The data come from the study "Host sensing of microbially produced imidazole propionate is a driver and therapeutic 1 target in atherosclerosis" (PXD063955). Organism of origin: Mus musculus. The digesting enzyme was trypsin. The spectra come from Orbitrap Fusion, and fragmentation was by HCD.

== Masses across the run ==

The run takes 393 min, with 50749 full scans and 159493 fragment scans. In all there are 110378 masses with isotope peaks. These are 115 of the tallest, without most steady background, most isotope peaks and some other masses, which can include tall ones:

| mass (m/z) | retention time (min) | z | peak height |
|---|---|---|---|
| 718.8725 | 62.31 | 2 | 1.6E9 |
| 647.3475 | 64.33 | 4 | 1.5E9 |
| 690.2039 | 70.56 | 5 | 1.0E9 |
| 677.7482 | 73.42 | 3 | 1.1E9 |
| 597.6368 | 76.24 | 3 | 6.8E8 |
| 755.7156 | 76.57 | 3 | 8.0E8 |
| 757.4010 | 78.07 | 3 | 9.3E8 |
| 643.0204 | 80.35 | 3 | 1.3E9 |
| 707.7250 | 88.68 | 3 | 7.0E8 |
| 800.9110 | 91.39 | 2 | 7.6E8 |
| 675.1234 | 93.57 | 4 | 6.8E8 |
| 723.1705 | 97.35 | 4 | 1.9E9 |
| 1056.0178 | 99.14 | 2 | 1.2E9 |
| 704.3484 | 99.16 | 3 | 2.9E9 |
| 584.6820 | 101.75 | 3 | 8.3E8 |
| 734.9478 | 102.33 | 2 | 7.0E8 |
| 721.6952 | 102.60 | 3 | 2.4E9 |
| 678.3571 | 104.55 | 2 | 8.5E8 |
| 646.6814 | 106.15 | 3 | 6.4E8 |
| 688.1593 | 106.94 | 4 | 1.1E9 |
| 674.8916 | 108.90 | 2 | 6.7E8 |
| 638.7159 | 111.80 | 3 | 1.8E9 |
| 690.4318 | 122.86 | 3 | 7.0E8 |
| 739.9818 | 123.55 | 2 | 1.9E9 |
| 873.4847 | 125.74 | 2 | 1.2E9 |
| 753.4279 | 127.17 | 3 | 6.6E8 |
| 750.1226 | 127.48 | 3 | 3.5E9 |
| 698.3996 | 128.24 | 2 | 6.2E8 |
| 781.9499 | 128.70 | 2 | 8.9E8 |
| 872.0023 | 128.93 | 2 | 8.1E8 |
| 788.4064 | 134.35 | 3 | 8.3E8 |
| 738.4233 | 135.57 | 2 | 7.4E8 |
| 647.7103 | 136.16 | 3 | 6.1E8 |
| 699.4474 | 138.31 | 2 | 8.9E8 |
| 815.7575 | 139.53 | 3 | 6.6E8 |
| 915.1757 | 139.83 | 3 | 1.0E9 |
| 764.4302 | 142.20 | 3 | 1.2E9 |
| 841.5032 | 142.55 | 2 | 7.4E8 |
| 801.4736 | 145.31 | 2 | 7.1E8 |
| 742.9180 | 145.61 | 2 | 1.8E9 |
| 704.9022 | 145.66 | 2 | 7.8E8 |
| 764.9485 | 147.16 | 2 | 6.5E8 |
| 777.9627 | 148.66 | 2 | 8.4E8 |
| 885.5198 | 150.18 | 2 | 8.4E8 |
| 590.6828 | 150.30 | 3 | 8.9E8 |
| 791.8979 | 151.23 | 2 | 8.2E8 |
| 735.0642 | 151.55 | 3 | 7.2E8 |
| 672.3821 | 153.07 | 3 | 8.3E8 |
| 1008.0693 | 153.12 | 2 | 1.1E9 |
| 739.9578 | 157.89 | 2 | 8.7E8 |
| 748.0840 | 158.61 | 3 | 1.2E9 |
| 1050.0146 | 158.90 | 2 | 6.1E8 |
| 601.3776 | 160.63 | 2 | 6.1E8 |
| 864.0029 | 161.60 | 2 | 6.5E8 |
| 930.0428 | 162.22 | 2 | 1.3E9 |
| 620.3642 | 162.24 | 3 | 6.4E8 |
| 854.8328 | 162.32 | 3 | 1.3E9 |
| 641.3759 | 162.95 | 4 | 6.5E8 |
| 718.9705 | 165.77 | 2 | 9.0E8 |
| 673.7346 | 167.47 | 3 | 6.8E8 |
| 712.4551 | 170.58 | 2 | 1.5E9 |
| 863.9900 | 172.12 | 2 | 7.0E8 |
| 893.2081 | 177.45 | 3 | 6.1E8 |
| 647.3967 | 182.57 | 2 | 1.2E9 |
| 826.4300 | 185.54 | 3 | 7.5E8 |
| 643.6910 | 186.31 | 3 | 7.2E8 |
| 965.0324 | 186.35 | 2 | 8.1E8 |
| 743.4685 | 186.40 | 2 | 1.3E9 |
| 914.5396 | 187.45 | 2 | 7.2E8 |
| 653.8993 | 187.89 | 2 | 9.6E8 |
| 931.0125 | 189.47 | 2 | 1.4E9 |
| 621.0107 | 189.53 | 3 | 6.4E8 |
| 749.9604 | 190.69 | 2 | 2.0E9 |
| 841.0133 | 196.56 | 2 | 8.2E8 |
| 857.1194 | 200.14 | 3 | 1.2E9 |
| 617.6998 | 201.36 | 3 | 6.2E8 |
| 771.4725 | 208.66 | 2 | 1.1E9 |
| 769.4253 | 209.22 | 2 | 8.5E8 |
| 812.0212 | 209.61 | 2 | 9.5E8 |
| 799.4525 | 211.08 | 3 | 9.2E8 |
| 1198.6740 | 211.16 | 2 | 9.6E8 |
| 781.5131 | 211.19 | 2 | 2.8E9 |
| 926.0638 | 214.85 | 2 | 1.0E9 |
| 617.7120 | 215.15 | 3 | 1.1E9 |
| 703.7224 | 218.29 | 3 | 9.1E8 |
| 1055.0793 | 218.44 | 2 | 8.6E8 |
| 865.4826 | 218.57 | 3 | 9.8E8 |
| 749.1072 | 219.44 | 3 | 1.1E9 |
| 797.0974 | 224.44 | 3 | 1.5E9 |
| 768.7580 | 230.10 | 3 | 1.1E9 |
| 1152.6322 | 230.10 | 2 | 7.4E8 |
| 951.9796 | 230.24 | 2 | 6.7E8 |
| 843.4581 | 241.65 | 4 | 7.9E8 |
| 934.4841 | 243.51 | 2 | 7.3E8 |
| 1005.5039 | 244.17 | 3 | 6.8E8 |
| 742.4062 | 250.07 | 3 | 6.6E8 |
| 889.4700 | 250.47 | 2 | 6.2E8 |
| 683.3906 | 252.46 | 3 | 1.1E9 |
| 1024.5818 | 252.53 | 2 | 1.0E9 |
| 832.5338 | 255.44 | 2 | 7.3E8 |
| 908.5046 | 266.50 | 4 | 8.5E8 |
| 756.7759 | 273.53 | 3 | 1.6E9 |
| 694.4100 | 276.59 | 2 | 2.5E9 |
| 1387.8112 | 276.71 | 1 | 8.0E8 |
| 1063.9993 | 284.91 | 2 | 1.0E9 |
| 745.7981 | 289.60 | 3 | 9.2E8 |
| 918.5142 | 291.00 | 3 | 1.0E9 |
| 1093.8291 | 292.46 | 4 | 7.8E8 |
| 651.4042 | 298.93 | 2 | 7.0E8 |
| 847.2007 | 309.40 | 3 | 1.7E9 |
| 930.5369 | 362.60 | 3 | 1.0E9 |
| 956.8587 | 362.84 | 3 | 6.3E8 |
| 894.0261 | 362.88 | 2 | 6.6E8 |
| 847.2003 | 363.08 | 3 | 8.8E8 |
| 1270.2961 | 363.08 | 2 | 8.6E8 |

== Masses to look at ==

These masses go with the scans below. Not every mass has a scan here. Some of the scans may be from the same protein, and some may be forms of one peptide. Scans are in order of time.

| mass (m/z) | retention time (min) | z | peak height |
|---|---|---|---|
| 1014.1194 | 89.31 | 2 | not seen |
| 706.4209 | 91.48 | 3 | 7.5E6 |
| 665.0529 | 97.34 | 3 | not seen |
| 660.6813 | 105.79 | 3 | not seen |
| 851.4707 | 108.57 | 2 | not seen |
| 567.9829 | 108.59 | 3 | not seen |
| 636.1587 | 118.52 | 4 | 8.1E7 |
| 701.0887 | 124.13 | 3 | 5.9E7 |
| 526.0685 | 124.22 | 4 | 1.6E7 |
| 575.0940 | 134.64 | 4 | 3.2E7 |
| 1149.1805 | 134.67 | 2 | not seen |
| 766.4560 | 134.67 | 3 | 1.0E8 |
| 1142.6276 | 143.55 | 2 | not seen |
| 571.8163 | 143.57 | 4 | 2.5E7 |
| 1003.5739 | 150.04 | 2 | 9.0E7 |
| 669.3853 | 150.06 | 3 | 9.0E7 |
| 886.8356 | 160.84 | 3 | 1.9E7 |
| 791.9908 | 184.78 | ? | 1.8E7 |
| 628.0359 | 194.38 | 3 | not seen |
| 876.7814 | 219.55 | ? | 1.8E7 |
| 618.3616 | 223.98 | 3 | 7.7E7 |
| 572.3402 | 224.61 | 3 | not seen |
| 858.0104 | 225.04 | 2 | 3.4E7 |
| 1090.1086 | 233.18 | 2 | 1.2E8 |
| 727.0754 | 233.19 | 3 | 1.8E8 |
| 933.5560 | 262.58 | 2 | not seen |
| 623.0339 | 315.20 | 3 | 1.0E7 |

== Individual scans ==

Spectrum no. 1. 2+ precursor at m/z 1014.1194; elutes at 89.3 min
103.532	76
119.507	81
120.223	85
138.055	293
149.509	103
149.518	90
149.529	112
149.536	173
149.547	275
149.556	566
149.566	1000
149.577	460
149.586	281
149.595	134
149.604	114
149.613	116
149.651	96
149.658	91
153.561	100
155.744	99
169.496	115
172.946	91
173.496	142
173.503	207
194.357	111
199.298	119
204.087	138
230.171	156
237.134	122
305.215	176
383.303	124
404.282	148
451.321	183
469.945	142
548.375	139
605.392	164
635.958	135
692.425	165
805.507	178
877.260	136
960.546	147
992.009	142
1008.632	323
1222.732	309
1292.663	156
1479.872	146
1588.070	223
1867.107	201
Call: [TMTpro]-VK[TMTpro]GDVDISGPK[TMTpro], probability 99%
Assignments: y1 at 451.321 | y2 at 548.375 | y3 at 605.392 | y4 at 692.425 | y5 at 805.507 | b1 at 404.282 | b4 at 1008.632 | b6 at 1222.732 | b9 at 1479.872 | tag ion at 305.215

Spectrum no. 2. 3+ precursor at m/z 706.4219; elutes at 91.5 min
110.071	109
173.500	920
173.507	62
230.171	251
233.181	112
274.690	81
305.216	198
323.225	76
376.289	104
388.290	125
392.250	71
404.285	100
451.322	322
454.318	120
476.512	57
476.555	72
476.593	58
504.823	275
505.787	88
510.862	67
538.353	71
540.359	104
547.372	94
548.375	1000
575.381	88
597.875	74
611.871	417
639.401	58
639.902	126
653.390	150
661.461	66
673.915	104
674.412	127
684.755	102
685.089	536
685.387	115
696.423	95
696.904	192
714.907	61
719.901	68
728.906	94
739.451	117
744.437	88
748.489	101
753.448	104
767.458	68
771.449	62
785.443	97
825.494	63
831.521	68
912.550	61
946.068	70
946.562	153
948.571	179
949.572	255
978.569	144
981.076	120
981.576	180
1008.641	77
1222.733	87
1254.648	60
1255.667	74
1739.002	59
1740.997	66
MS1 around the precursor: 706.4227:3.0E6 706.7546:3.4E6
Call: [TMTpro]-VK[TMTpro]GDVDM[Oxidation]SLPK[TMTpro], probability 99%
Assignments: y1 at 451.322 | y2 at 548.375 | y2++ at 274.690 | y3 at 661.461 | y4 at 748.489 | y6++ at 505.787 | b1 at 404.285 | b4 at 1008.641 | b4++ at 504.823 | b6 at 1222.733 | b6++ at 611.871 | b7++ at 685.387 | b8++ at 728.906 | b9++ at 785.443 | y6-CH4SO at 946.562 | b8-H2O++ at 719.901 | a1 at 376.289 | prec-CH4SO+++ at 685.089 | tag ion at 305.216

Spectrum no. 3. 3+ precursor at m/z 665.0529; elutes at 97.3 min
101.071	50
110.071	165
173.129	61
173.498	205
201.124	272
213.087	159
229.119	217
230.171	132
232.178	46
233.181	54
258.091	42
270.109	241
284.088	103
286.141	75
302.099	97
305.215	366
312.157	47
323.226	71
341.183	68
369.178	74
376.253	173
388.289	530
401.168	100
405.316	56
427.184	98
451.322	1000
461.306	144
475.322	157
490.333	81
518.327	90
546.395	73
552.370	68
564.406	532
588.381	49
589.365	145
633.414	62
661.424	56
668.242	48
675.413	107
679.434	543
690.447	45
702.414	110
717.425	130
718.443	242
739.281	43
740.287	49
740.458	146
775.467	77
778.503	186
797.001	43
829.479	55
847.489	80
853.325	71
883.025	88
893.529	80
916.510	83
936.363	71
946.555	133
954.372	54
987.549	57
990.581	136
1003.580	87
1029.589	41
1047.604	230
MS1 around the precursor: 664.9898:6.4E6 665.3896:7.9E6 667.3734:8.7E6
Call: VEGDLK[TMTpro]GPDVDIK[TMTpro], probability 99%
Assignments: y1 at 451.322 | y2 at 564.406 | y3 at 679.434 | y4 at 778.503 | y5 at 893.529 | y6 at 990.581 | y7 at 1047.604 | y8++ at 740.458 | y9++ at 797.001 | y11++ at 883.025 | b2 at 229.119 | b3 at 286.141 | b4 at 401.168 | b6 at 946.555 | b7 at 1003.580 | y2-H2O at 546.395 | y3-H2O at 661.424 | y7-H2O at 1029.589 | a2 at 201.124 | internal-PD at 213.087 | internal-GPD at 270.109 | internal-EGD-H2O at 284.088 | internal-EGD at 302.099 | internal-PDV at 312.157 | internal-GPDV at 369.178 | internal-PDVD at 427.184 | internal-K[TMTpro]G at 490.333 | internal-K[TMTpro]GPD at 702.414 | internal-GDLK[TMTpro] at 718.443 | tag ion at 305.215

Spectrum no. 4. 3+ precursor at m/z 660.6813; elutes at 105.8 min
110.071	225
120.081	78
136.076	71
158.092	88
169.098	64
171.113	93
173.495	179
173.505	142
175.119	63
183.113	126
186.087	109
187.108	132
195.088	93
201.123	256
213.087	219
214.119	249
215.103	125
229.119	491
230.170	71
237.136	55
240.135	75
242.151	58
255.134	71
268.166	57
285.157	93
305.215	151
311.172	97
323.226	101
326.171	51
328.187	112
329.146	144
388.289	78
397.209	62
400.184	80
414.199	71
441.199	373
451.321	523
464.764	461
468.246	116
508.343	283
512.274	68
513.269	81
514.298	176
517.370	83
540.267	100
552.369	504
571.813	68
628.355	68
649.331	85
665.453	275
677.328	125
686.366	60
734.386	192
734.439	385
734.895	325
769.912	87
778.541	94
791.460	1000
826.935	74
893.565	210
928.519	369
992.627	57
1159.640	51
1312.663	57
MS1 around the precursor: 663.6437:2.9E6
Call: LDVNAPDIDVHGPEGK[TMTpro], probability 99%
Assignments: y1 at 451.321 | y2 at 508.343 | y4 at 734.439 | y5 at 791.460 | y6 at 928.519 | y6++ at 464.764 | y7++ at 514.298 | y8++ at 571.813 | y9++ at 628.355 | y12++ at 769.912 | y13++ at 826.935 | b2 at 229.119 | b3 at 328.187 | b5 at 513.269 | a2 at 201.123 | internal-NA-CO at 158.092 | internal-AP at 169.098 | internal-NA at 186.087 | internal-DV-CO at 187.108 | internal-HG at 195.088 | internal-PD at 213.087 | internal-VN at 214.119 | internal-DV at 215.103 | internal-VH at 237.136 | internal-VNA at 285.157 | internal-PDI at 326.171 | internal-DVN at 329.146 | internal-APDI at 397.209 | internal-DVNA at 400.184 | internal-PDID at 441.199 | internal-PDIDV at 540.267 | internal-PDIDVH at 677.328 | imm H at 110.071 | tag ion at 305.215

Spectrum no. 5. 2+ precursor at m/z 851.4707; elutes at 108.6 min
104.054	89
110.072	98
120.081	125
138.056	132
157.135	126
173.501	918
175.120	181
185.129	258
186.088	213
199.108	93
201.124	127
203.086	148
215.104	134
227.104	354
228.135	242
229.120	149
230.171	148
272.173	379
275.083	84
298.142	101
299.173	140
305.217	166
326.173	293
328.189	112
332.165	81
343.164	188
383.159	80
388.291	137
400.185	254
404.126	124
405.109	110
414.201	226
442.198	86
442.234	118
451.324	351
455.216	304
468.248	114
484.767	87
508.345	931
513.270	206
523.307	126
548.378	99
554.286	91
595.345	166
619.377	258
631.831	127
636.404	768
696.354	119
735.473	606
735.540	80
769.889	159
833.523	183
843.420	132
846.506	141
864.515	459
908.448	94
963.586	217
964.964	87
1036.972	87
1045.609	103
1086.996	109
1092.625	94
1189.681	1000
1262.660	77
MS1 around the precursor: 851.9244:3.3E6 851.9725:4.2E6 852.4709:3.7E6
Call: VDINAPEVEVQGK[TMTpro], probability 99%
Assignments: y1 at 451.324 | y2 at 508.345 | y3 at 636.404 | y4 at 735.473 | y5 at 864.515 | y6 at 963.586 | y7 at 1092.625 | y8 at 1189.681 | y8++ at 595.345 | b2 at 215.104 | b3 at 328.189 | b4 at 442.234 | b5 at 513.270 | y3-NH3 at 619.377 | y5-H2O at 846.506 | internal-NA at 186.088 | internal-PE-CO at 199.108 | internal-DI-CO at 201.124 | internal-PE at 227.104 | internal-IN at 228.135 | internal-DI at 229.120 | internal-APE at 298.142 | internal-INA at 299.173 | internal-PEV at 326.173 | internal-DIN at 343.164 | internal-DINA at 414.201 | internal-PEVE at 455.216 | internal-PEVEV at 554.286 | tag ion at 305.217

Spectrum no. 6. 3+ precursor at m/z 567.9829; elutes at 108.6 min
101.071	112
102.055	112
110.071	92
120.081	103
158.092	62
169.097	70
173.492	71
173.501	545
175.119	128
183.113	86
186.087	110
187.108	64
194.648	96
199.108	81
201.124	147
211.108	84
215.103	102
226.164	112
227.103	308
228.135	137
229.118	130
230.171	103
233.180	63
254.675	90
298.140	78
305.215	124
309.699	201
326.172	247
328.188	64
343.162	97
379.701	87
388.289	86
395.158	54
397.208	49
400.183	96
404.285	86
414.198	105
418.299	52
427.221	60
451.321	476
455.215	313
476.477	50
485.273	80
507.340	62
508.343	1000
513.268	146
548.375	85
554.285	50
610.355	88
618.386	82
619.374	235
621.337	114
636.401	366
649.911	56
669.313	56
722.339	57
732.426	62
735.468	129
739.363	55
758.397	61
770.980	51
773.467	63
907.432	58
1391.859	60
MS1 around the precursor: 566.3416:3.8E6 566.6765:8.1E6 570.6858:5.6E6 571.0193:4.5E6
The same neutral mass as scan 5, in a different charge state and at about the same time. Recurring here: that scan's b2, b3, b5, y1, y2, y3 and y4.
Call: VDINAPEVEVQGK[TMTpro], probability 99%
Assignments: y1 at 451.321 | y1++ at 226.164 | y2 at 508.343 | y2++ at 254.675 | y3 at 636.401 | y4 at 735.468 | b2 at 215.103 | b3 at 328.188 | b5 at 513.268 | b7 at 739.363 | y3-NH3 at 619.374 | b7-NH3 at 722.339 | a2 at 187.108 | a5 at 485.273 | internal-APE at 298.140 | internal-PEV at 326.172 | internal-DIN at 343.162 | internal-APEV at 397.208 | internal-DINA at 414.198 | internal-PEVE at 455.215 | internal-PEVEV at 554.285 | imm Q at 101.071 | imm E at 102.055 | tag ion at 305.215

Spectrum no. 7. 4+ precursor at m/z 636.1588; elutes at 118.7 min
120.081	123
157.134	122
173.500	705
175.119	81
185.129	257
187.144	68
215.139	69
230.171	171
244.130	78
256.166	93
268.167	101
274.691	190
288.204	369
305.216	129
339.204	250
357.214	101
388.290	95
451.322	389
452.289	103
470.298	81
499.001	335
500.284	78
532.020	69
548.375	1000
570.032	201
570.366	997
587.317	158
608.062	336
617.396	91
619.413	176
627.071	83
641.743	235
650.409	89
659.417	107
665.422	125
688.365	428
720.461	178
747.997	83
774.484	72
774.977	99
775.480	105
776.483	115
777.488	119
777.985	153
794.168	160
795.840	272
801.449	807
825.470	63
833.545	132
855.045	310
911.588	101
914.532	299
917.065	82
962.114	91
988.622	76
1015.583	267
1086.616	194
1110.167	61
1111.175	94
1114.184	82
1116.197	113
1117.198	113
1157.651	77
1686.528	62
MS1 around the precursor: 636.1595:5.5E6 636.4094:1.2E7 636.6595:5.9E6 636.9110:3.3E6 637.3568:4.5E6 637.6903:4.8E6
Call: [TMTpro]-LK[TMTpro]K[TMTpro]PDVDITAPK[TMTpro], probability 99%
Assignments: y1 at 451.322 | y2 at 548.375 | y2++ at 274.691 | y3 at 619.413 | y4 at 720.461 | y5 at 833.545 | b5++ at 747.997 | b5+++ at 499.001 | b6+++ at 532.020 | b7++ at 855.045 | b7+++ at 570.366 | b8++ at 911.588 | b8+++ at 608.062 | b9++ at 962.114 | b9+++ at 641.743 | b10+++ at 665.422 | b10-H2O++ at 988.622 | tag ion at 305.216

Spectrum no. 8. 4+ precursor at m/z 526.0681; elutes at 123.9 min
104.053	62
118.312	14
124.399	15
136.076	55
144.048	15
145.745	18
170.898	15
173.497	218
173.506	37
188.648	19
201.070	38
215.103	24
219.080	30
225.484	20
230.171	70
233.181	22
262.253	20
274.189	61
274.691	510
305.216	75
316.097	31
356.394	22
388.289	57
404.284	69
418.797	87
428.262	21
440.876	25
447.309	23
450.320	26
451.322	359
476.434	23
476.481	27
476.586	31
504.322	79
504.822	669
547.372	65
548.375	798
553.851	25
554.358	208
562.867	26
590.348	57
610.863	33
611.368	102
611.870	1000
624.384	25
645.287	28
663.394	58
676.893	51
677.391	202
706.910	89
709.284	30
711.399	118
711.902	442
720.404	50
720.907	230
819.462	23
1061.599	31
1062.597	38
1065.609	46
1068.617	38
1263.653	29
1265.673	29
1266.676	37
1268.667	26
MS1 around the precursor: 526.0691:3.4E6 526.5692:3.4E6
Relative to scan 2, this peptide measures about 16.00 Da lighter. Shared peaks include scan 2's b1, b4++, b6++, y1, y2 and y2++. Shifted by that mass, divided by the ion's charge: scan 2's b7++ to 677.391, b8++ to 720.907.
Call: [TMTpro]-VK[TMTpro]GDVDMSLPK[TMTpro], probability 99%
Assignments: y1 at 451.322 | y2 at 548.375 | y2++ at 274.691 | y9 at 1265.673 | b1 at 404.284 | b2++ at 418.797 | b3++ at 447.309 | b4++ at 504.822 | b5++ at 554.358 | b6++ at 611.870 | b7++ at 677.391 | b8++ at 720.907 | b8-H2O++ at 711.902 | internal-MS-H2O at 201.070 | internal-DV at 215.103 | internal-MS at 219.080 | imm M at 104.053 | tag ion at 305.216 | y9 isotope at 1266.676

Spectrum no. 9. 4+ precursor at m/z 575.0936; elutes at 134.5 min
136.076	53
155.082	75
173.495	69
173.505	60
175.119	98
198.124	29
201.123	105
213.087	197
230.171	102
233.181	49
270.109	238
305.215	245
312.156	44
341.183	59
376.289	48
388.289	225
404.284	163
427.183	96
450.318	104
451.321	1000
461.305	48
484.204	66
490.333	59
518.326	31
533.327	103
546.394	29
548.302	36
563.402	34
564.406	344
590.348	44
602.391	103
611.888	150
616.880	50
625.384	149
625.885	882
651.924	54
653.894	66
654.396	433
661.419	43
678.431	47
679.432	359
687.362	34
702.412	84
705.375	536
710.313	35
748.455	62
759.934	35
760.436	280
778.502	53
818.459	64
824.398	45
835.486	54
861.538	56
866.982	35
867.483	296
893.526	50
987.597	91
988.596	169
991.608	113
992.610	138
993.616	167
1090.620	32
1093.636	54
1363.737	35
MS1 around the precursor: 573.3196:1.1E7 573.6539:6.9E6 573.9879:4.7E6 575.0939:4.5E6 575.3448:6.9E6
Against scan 3, this peptide measures about 304.21 Da heavier. Shared peaks include that scan's y1, y2, y3, y4 and y5. Shifted by that mass: scan 3's b2 to 533.327, b3 to 590.348, b4 to 705.375.
Call: [TMTpro]-VEGDLK[TMTpro]GPDVDIK[TMTpro], probability 99%
Assignments: y1 at 451.321 | y2 at 564.406 | y3 at 679.432 | y4 at 778.502 | y5 at 893.526 | b1 at 404.284 | b2 at 533.327 | b3 at 590.348 | b4 at 705.375 | b5 at 818.459 | b6++ at 625.885 | b7++ at 654.396 | b9++ at 760.436 | b11++ at 867.483 | y2-H2O at 546.394 | y3-H2O at 661.419 | b4-H2O at 687.362 | b6-H2O++ at 616.880 | a1 at 376.289 | internal-GP at 155.082 | internal-PD at 213.087 | internal-GPD at 270.109 | internal-PDV at 312.156 | internal-PDVD at 427.183 | internal-K[TMTpro]G at 490.333 | internal-K[TMTpro]GPD at 702.412 | tag ion at 305.215

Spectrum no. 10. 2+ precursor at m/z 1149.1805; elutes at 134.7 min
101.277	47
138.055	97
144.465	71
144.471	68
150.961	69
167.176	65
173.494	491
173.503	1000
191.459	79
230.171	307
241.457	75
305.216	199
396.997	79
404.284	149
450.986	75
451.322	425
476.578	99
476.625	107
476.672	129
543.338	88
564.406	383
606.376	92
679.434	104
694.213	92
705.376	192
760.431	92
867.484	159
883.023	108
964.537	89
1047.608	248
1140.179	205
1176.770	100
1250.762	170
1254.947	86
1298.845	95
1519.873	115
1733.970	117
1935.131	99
The same neutral mass as scan 9, in a different charge state and at about the same time. Recurring here: scan 9's b1, b4, b9++, b11++, y1, y2 and y3.
Call: [TMTpro]-VEGDLK[TMTpro]GPDVDIK[TMTpro], probability 99%
Assignments: y1 at 451.322 | y2 at 564.406 | y3 at 679.434 | y7 at 1047.608 | y11++ at 883.023 | b1 at 404.284 | b4 at 705.376 | b6 at 1250.762 | b9 at 1519.873 | b9++ at 760.431 | b11 at 1733.970 | b11++ at 867.484 | prec-H2O++ at 1140.179 | tag ion at 305.216

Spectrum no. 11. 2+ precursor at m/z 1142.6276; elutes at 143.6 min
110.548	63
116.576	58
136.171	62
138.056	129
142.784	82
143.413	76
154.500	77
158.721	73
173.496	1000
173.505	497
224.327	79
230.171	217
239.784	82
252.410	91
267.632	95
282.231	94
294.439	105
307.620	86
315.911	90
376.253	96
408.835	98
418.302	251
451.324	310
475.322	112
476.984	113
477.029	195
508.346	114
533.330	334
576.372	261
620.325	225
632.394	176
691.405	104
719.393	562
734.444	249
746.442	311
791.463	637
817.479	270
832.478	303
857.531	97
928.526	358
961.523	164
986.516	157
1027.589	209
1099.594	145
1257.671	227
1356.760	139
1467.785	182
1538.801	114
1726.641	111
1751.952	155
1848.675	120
Against scan 4, this peptide measures about 304.22 Da heavier. Recurring here: that scan's y1, y2, y4, y5 and y6. Shifted by that mass: that scan's b2 to 533.330, b3 to 632.394, b5 to 817.479.
Call: [TMTpro]-LDVNAPDIDVHGPEGK[TMTpro], probability 99%
Assignments: y1 at 451.324 | y2 at 508.346 | y4 at 734.444 | y5 at 791.463 | y6 at 928.526 | y7 at 1027.589 | y11 at 1467.785 | y14 at 1751.952 | b1 at 418.302 | b2 at 533.330 | b3 at 632.394 | b4 at 746.442 | b5 at 817.479 | b9 at 1257.671

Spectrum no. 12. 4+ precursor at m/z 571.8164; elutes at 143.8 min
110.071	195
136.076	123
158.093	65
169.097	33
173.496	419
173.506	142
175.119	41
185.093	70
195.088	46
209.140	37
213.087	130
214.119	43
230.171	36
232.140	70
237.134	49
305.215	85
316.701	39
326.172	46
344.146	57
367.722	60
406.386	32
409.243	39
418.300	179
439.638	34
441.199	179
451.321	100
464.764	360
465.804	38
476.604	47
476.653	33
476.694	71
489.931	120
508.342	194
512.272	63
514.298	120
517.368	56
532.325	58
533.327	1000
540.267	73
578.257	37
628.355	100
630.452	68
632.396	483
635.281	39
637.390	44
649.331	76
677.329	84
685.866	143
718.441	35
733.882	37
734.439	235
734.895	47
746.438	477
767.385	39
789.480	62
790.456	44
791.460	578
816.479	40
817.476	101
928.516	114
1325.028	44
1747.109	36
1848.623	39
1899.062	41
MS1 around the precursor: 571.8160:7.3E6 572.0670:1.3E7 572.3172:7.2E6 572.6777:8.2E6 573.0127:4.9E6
Same neutral mass as scan 11, in a different charge state and at about the same time. Shared peaks include scan 11's b3, b4, b5, y1, y2, y4, y5 and y6.
Call: [TMTpro]-LDVNAPDIDVHGPEGK[TMTpro], probability 99%
Assignments: y1 at 451.321 | y2 at 508.342 | y3 at 637.390 | y4 at 734.439 | y4++ at 367.722 | y5 at 791.460 | y6 at 928.516 | y6++ at 464.764 | y7++ at 514.298 | y9++ at 628.355 | y10++ at 685.866 | y11+++ at 489.931 | b1 at 418.300 | b2 at 533.327 | b3 at 632.396 | b4 at 746.438 | b5 at 817.476 | a4 at 718.441 | a5 at 789.480 | internal-AP at 169.097 | internal-PD-CO at 185.093 | internal-HG at 195.088 | internal-VH-CO at 209.140 | internal-PD at 213.087 | internal-VN at 214.119 | internal-VH at 237.134 | internal-PDI at 326.172 | internal-DID at 344.146 | internal-PDID at 441.199 | internal-PDIDV at 540.267 | internal-PDIDVH at 677.329 | imm H at 110.071 | tag ion at 305.215

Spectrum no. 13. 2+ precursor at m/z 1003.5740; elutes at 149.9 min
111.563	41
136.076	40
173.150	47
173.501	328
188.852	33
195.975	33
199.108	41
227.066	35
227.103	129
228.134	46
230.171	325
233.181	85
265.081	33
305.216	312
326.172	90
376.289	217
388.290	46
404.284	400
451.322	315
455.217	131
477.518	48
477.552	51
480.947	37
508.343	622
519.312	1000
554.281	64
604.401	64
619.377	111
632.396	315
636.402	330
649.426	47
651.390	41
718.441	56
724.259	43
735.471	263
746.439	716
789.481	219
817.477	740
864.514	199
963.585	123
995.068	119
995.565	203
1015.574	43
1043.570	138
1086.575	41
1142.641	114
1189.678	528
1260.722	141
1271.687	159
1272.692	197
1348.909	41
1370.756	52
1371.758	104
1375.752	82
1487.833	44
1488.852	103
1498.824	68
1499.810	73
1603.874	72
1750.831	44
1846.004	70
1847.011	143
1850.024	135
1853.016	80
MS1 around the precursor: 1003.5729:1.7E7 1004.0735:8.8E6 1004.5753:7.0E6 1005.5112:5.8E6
Against scan 6, this peptide measures about 304.21 Da heavier. Recurring here: that scan's y1, y2, y3 and y4. Shifted by that mass: scan 6's b2 to 519.312, b3 to 632.396, b5 to 817.477, b7 to 1043.570.
Call: [TMTpro]-VDINAPEVEVQGK[TMTpro], probability 99%
Assignments: y1 at 451.322 | y2 at 508.343 | y3 at 636.402 | y4 at 735.471 | y5 at 864.514 | y6 at 963.585 | y8 at 1189.678 | y9 at 1260.722 | y11 at 1487.833 | b1 at 404.284 | b2 at 519.312 | b3 at 632.396 | b4 at 746.439 | b5 at 817.477 | b7 at 1043.570 | b8 at 1142.641 | b9 at 1271.687 | b10 at 1370.756 | b11 at 1498.824 | y3-NH3 at 619.377 | y4-NH3 at 718.441 | a1 at 376.289 | a3 at 604.401 | a5 at 789.481 | a7 at 1015.574 | prec-NH3++ at 995.068 | internal-PE-CO at 199.108 | internal-PE at 227.103 | internal-IN at 228.134 | internal-PEV at 326.172 | internal-PEVE at 455.217 | internal-PEVEV at 554.281 | tag ion at 305.216 | prec-NH3++ isotope at 995.565 | b9 isotope at 1272.692

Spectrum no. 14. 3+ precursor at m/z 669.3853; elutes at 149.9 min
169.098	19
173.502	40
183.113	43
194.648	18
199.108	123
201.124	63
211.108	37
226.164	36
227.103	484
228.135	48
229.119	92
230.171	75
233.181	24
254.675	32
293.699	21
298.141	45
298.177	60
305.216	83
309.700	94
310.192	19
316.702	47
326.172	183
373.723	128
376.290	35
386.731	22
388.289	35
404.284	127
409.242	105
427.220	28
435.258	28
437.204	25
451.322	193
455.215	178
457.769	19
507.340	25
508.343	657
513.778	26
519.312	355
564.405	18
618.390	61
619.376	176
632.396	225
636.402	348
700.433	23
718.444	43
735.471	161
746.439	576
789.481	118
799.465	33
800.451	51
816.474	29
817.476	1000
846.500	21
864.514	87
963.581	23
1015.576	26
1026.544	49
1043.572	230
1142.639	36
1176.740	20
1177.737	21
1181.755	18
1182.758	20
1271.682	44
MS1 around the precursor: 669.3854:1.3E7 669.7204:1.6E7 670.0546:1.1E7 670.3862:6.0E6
Same neutral mass as scan 13, at another charge and at about the same time. Shared peaks include that scan's b8, b9, y1, y2, y3, y4, y5 and y6.
Call: [TMTpro]-VDINAPEVEVQGK[TMTpro], probability 99%
Assignments: y1 at 451.322 | y1++ at 226.164 | y2 at 508.343 | y2++ at 254.675 | y3 at 636.402 | y4 at 735.471 | y5 at 864.514 | y6 at 963.581 | b1 at 404.284 | b2 at 519.312 | b3 at 632.396 | b4 at 746.439 | b5 at 817.476 | b7 at 1043.572 | b8 at 1142.639 | b9 at 1271.682 | y3-H2O at 618.390 | y3-NH3 at 619.376 | y3-NH3++ at 310.192 | y4-NH3 at 718.444 | y5-H2O at 846.500 | b5-H2O at 799.465 | b5-NH3 at 800.451 | b7-NH3 at 1026.544 | a1 at 376.290 | a5 at 789.481 | a7 at 1015.576 | internal-AP at 169.098 | internal-PE-CO at 199.108 | internal-DI-CO at 201.124 | internal-PE at 227.103 | internal-IN at 228.135 | internal-DI at 229.119 | internal-APE at 298.141 | internal-PEV at 326.172 | internal-PEVE at 455.215 | tag ion at 305.216

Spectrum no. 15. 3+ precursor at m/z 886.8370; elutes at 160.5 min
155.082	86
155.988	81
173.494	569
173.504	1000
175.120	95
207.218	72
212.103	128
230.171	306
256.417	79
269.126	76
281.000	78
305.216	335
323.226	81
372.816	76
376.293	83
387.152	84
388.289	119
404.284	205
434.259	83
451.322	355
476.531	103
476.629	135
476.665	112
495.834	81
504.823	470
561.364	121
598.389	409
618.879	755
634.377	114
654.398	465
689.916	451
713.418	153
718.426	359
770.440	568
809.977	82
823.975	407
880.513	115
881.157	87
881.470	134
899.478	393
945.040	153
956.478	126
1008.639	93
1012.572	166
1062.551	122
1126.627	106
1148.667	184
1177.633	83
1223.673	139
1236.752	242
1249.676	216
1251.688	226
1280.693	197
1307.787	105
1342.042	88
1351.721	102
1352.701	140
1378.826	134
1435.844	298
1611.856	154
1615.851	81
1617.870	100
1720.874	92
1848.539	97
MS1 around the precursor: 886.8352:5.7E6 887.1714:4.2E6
Call: [TMTpro]-VK[TMTpro]GDLDAAGPNLEGDFK[TMTpro], probability 99%
Assignments: y1 at 451.322 | y2 at 598.389 | y3 at 713.418 | y4 at 770.440 | y5 at 899.478 | y6 at 1012.572 | y8 at 1223.673 | y9 at 1280.693 | y10 at 1351.721 | b1 at 404.284 | b4 at 1008.639 | b4++ at 504.823 | b5++ at 561.364 | b6 at 1236.752 | b6++ at 618.879 | b7 at 1307.787 | b7++ at 654.398 | b8 at 1378.826 | b8++ at 689.916 | b9 at 1435.844 | b9++ at 718.426 | b11++ at 823.975 | b12++ at 880.513 | b13++ at 945.040 | y5-H2O at 881.470 | a1 at 376.293 | prec-NH3+++ at 881.157 | internal-GP at 155.082 | internal-PN at 212.103 | internal-GPN at 269.126 | tag ion at 305.216

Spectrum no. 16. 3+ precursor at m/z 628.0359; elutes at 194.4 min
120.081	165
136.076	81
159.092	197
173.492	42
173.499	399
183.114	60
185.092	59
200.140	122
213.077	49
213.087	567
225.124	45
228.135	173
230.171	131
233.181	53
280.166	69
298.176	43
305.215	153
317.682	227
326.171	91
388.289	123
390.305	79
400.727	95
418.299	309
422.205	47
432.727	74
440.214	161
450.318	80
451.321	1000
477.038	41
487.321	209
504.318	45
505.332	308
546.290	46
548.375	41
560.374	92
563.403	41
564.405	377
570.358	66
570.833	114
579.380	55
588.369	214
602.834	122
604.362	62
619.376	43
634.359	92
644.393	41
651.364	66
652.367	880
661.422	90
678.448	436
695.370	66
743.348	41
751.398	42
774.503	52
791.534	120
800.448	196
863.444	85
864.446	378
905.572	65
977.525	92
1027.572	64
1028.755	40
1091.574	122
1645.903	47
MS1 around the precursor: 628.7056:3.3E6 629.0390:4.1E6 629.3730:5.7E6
Call: [TMTpro]-ISM[Oxidation]PDLNLNLK[TMTpro], probability 99%
Assignments: y1 at 451.321 | y2 at 564.405 | y3 at 678.448 | y4 at 791.534 | y5 at 905.572 | b1 at 418.299 | b2 at 505.332 | b3 at 652.367 | b5 at 864.446 | b6 at 977.525 | b7 at 1091.574 | y3-NH3 at 661.422 | y4-NH3 at 774.503 | b2-H2O at 487.321 | b3-CH4SO at 588.369 | b3-H2O at 634.359 | b5-CH4SO at 800.448 | b7-CH4SO at 1027.572 | a1 at 390.305 | internal-PD-CO at 185.092 | internal-LN-CO at 200.140 | internal-PD at 213.087 | internal-LN at 228.135 | internal-PDL at 326.171 | internal-PDLN at 440.214 | tag ion at 305.215

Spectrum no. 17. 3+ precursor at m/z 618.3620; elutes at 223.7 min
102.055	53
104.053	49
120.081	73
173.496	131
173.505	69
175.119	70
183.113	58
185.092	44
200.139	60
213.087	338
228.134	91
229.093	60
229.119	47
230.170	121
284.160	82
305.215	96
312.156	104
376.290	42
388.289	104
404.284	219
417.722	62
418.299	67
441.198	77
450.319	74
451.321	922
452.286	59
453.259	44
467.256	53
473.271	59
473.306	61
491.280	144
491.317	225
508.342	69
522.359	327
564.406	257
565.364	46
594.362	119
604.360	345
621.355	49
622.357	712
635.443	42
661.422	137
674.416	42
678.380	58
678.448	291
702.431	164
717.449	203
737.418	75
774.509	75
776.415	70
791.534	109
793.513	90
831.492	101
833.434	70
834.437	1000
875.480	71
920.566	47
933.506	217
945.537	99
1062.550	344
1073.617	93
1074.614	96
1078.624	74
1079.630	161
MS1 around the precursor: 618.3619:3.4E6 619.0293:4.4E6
Call: [TMTpro]-VSMPDVELNLK[TMTpro], probability 99%
Assignments: y1 at 451.321 | y2 at 564.406 | y3 at 678.448 | y4 at 791.534 | b1 at 404.284 | b2 at 491.317 | b3 at 622.357 | b5 at 834.437 | b6 at 933.506 | b7 at 1062.550 | y3-NH3 at 661.422 | y4-NH3 at 774.509 | b2-H2O at 473.306 | a1 at 376.290 | a3 at 594.362 | internal-PD-CO at 185.092 | internal-LN-CO at 200.139 | internal-PD at 213.087 | internal-LN at 228.134 | internal-VE at 229.119 | internal-PDV at 312.156 | internal-PDVE at 441.198 | imm E at 102.055 | imm M at 104.053 | tag ion at 305.215

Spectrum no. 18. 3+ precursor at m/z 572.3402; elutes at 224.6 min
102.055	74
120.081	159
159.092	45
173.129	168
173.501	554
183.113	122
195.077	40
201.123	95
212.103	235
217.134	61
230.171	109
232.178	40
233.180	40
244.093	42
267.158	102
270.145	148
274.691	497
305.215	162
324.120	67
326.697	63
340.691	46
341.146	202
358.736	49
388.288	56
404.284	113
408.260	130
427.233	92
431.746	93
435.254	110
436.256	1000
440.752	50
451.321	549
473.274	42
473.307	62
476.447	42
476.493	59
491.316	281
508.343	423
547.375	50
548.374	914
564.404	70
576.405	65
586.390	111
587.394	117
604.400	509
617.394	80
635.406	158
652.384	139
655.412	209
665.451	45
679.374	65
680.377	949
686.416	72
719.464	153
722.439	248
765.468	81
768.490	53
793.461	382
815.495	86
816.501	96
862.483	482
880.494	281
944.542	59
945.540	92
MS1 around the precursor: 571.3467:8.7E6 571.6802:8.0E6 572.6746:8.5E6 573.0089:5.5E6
Call: [TMTpro]-MPFLSISSPK[TMTpro], probability 99%
Assignments: y1 at 451.321 | y2 at 548.374 | y2++ at 274.691 | y3 at 635.406 | y4 at 722.439 | b1 at 436.256 | b3 at 680.377 | b4 at 793.461 | b5 at 880.494 | y3-H2O at 617.394 | b5-H2O at 862.483 | a1 at 408.260 | a3 at 652.384 | a4 at 765.468 | internal-LS-CO at 173.129 | internal-LS-H2O at 183.113 | internal-LS at 201.123 | imm F at 120.081 | tag ion at 305.215

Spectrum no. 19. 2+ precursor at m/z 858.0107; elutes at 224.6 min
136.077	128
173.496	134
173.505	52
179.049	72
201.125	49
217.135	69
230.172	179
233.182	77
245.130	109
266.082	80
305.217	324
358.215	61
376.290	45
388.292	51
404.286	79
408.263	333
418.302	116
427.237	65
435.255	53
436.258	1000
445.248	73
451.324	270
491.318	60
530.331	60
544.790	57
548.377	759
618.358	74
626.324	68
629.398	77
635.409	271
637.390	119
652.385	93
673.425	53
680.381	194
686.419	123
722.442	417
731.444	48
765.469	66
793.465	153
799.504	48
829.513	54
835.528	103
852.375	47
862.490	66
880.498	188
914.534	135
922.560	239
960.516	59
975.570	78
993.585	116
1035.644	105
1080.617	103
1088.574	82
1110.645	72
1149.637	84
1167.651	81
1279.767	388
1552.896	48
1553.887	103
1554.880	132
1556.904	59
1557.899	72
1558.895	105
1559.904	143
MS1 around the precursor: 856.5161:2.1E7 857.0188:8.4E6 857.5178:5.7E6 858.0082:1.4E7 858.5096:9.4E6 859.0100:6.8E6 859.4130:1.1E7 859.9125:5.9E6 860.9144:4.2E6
Same neutral mass as scan 18, at another charge and at about the same time. The peaks in common include scan 18's b1, b3, b4, b5, y1, y2, y3 and y4.
Call: [TMTpro]-MPFLSISSPK[TMTpro], probability 99%
Assignments: y1 at 451.324 | y2 at 548.377 | y3 at 635.409 | y4 at 722.442 | y5 at 835.528 | y6 at 922.560 | y7 at 1035.644 | y9 at 1279.767 | b1 at 436.258 | b3 at 680.381 | b4 at 793.465 | b5 at 880.498 | b6 at 993.585 | b7 at 1080.617 | b8 at 1167.651 | b5-H2O at 862.490 | b6-H2O at 975.570 | b8-H2O at 1149.637 | a1 at 408.263 | a3 at 652.385 | a4 at 765.469 | internal-LS at 201.125 | internal-PF-CO at 217.135 | internal-PF at 245.130 | internal-PFL at 358.215 | internal-PFLS at 445.248 | tag ion at 305.217

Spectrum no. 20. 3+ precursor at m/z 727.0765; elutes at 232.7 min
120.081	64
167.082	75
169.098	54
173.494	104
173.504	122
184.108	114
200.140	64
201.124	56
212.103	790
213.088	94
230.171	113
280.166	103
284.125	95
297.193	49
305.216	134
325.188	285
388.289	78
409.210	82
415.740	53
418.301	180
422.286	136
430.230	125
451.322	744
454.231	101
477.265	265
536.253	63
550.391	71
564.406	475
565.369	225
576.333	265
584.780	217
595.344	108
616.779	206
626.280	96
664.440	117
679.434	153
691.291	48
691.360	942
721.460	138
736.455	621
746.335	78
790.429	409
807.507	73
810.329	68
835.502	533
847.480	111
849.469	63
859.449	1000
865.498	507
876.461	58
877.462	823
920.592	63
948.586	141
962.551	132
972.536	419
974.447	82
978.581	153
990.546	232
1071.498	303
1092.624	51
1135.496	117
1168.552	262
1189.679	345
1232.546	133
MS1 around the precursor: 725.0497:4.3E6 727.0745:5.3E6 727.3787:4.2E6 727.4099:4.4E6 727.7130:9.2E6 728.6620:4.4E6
Call: [TMTpro]-GDVDVSIPNIEGDLK[TMTpro], probability 99%
Assignments: y1 at 451.322 | y2 at 564.406 | y3 at 679.434 | y4 at 736.455 | y5 at 865.498 | y6 at 978.581 | y7 at 1092.624 | y8 at 1189.679 | y8++ at 595.344 | b2 at 477.265 | b3 at 576.333 | b4 at 691.360 | b5 at 790.429 | b6 at 877.462 | b7 at 990.546 | y5-H2O at 847.480 | b6-H2O at 859.449 | b7-H2O at 972.536 | a6 at 849.469 | a7 at 962.551 | internal-PN-CO at 184.108 | internal-SI at 201.124 | internal-PN at 212.103 | internal-IPN at 325.188 | internal-PNIE at 454.231 | internal-PNIEGD at 626.280 | tag ion at 305.216
Likely co-fragmented peptide: [TMTpro]-LFVGNLPPDITEEEM[Oxidation]R, charge 3, m/z 727.38; its peaks: b2 at 565.369 | b3 at 664.440 | b4 at 721.460 | y6 at 810.329 | b5 at 835.502 | b6 at 948.586 | y9 at 1135.496 | y10 at 1232.546

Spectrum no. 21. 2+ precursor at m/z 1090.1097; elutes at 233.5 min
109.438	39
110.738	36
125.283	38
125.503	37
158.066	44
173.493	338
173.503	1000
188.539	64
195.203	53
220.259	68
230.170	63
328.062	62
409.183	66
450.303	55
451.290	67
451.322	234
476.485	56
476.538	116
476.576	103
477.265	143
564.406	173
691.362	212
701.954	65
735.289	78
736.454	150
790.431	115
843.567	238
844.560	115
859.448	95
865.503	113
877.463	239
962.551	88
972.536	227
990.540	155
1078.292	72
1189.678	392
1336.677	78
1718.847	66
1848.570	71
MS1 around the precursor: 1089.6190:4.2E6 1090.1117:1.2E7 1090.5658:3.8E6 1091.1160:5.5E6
The same neutral mass as scan 20, in a different charge state. The peaks in common include scan 20's b5, b6, b7, y1, y2, y4, y5 and y8.
Call: [TMTpro]-GDVDVSIPNIEGDLK[TMTpro], probability 99%
Assignments: y1 at 451.322 | y2 at 564.406 | y4 at 736.454 | y5 at 865.503 | y8 at 1189.678 | b2 at 477.265 | b4 at 691.362 | b5 at 790.431 | b6 at 877.463 | b7 at 990.540 | b6-H2O at 859.448 | b7-H2O at 972.536 | a7 at 962.551

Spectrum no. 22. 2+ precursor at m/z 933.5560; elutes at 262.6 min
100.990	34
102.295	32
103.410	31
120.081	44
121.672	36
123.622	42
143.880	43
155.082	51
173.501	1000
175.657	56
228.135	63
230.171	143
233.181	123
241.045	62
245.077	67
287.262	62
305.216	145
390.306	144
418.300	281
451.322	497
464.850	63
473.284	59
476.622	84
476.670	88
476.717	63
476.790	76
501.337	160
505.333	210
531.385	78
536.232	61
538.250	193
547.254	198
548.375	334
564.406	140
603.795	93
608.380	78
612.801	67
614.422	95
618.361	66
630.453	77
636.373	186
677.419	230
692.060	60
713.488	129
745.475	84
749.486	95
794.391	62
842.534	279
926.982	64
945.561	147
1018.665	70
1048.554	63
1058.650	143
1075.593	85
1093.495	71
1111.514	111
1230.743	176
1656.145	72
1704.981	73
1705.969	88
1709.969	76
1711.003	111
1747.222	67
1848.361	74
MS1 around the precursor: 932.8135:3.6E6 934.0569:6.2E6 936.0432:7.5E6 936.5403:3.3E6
Relative to scan 16, the neutral mass is about 15.99 Da lighter. Recurring here: that scan's b1, b2, y1 and y2. Moved by the same mass: scan 16's b3 to 636.373.
Call: [TMTpro]-ISMPDLNLNLK[TMTpro], probability 99%
Assignments: y1 at 451.322 | y2 at 564.406 | y6 at 1018.665 | y8 at 1230.743 | b1 at 418.300 | b2 at 505.333 | b3 at 636.373 | b3-H2O at 618.361 | a1 at 390.306 | a3 at 608.380 | tag ion at 305.216

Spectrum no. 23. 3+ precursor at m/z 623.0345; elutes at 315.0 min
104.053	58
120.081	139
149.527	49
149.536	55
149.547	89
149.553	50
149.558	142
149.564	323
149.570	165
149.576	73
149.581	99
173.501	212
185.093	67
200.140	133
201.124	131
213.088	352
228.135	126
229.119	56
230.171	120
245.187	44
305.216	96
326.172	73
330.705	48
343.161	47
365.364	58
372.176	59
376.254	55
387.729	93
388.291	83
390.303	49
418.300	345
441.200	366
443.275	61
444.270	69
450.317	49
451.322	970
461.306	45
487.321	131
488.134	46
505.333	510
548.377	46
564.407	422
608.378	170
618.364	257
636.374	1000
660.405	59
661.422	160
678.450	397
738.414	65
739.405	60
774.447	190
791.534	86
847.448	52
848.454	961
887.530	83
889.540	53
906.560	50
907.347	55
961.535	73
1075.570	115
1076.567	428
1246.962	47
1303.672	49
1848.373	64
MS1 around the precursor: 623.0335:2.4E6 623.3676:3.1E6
Call: no reliable match

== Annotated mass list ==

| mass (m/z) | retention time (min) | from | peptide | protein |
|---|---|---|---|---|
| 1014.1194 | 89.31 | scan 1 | [TMTpro]-VK[TMTpro]GDVDISGPK[TMTpro] | Ahnak |
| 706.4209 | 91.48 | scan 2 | [TMTpro]-VK[TMTpro]GDVDM[Oxidation]SLPK[TMTpro] | Ahnak |
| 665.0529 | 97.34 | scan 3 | VEGDLK[TMTpro]GPDVDIK[TMTpro] | Ahnak |
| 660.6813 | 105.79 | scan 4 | LDVNAPDIDVHGPEGK[TMTpro] | Ahnak |
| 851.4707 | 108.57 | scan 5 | VDINAPEVEVQGK[TMTpro] | Ahnak |
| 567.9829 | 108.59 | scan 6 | VDINAPEVEVQGK[TMTpro] | Ahnak |
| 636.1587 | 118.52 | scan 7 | [TMTpro]-LK[TMTpro]K[TMTpro]PDVDITAPK[TMTpro] | Ahnak |
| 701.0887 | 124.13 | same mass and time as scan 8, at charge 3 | [TMTpro]-VK[TMTpro]GDVDMSLPK[TMTpro] | Ahnak |
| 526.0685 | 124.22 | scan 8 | [TMTpro]-VK[TMTpro]GDVDMSLPK[TMTpro] | Ahnak |
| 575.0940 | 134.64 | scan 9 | [TMTpro]-VEGDLK[TMTpro]GPDVDIK[TMTpro] | Ahnak |
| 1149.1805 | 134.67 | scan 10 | [TMTpro]-VEGDLK[TMTpro]GPDVDIK[TMTpro] | Ahnak |
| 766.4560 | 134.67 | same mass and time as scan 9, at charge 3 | [TMTpro]-VEGDLK[TMTpro]GPDVDIK[TMTpro] | Ahnak |
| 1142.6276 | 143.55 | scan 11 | [TMTpro]-LDVNAPDIDVHGPEGK[TMTpro] | Ahnak |
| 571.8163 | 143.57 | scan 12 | [TMTpro]-LDVNAPDIDVHGPEGK[TMTpro] | Ahnak |
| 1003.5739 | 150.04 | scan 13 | [TMTpro]-VDINAPEVEVQGK[TMTpro] | Ahnak |
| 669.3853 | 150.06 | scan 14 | [TMTpro]-VDINAPEVEVQGK[TMTpro] | Ahnak |
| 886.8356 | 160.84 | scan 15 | [TMTpro]-VK[TMTpro]GDLDAAGPNLEGDFK[TMTpro] | Ahnak |
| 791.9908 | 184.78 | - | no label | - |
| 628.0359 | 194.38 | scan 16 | [TMTpro]-ISM[Oxidation]PDLNLNLK[TMTpro] | Ahnak |
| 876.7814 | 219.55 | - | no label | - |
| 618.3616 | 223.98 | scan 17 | [TMTpro]-VSMPDVELNLK[TMTpro] | Ahnak |
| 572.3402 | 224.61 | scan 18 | [TMTpro]-MPFLSISSPK[TMTpro] | Ahnak |
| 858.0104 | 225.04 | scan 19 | [TMTpro]-MPFLSISSPK[TMTpro] | Ahnak |
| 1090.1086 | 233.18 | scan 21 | [TMTpro]-GDVDVSIPNIEGDLK[TMTpro] | Ahnak |
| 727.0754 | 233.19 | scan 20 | [TMTpro]-GDVDVSIPNIEGDLK[TMTpro] | Ahnak |
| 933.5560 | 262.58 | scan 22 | [TMTpro]-ISMPDLNLNLK[TMTpro] | Ahnak |
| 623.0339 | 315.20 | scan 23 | no label | - |

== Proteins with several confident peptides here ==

- Scans 1, 2, 3, 4, 5, 6, 7, 8, 9, 10, 11, 12, 13, 14, 15, 16, 17, 18, 19, 20, 21 and 22: 11 peptides of AHNAK nucleoprotein (Ahnak, E9Q616). These scans cover residues 2716-2728, 2833-2843, 2947-2957, 2963-2977, 2988-3003, 3035-3045, 3101-3125, 3133-3153 and 3157-3173 of its 5656 residues.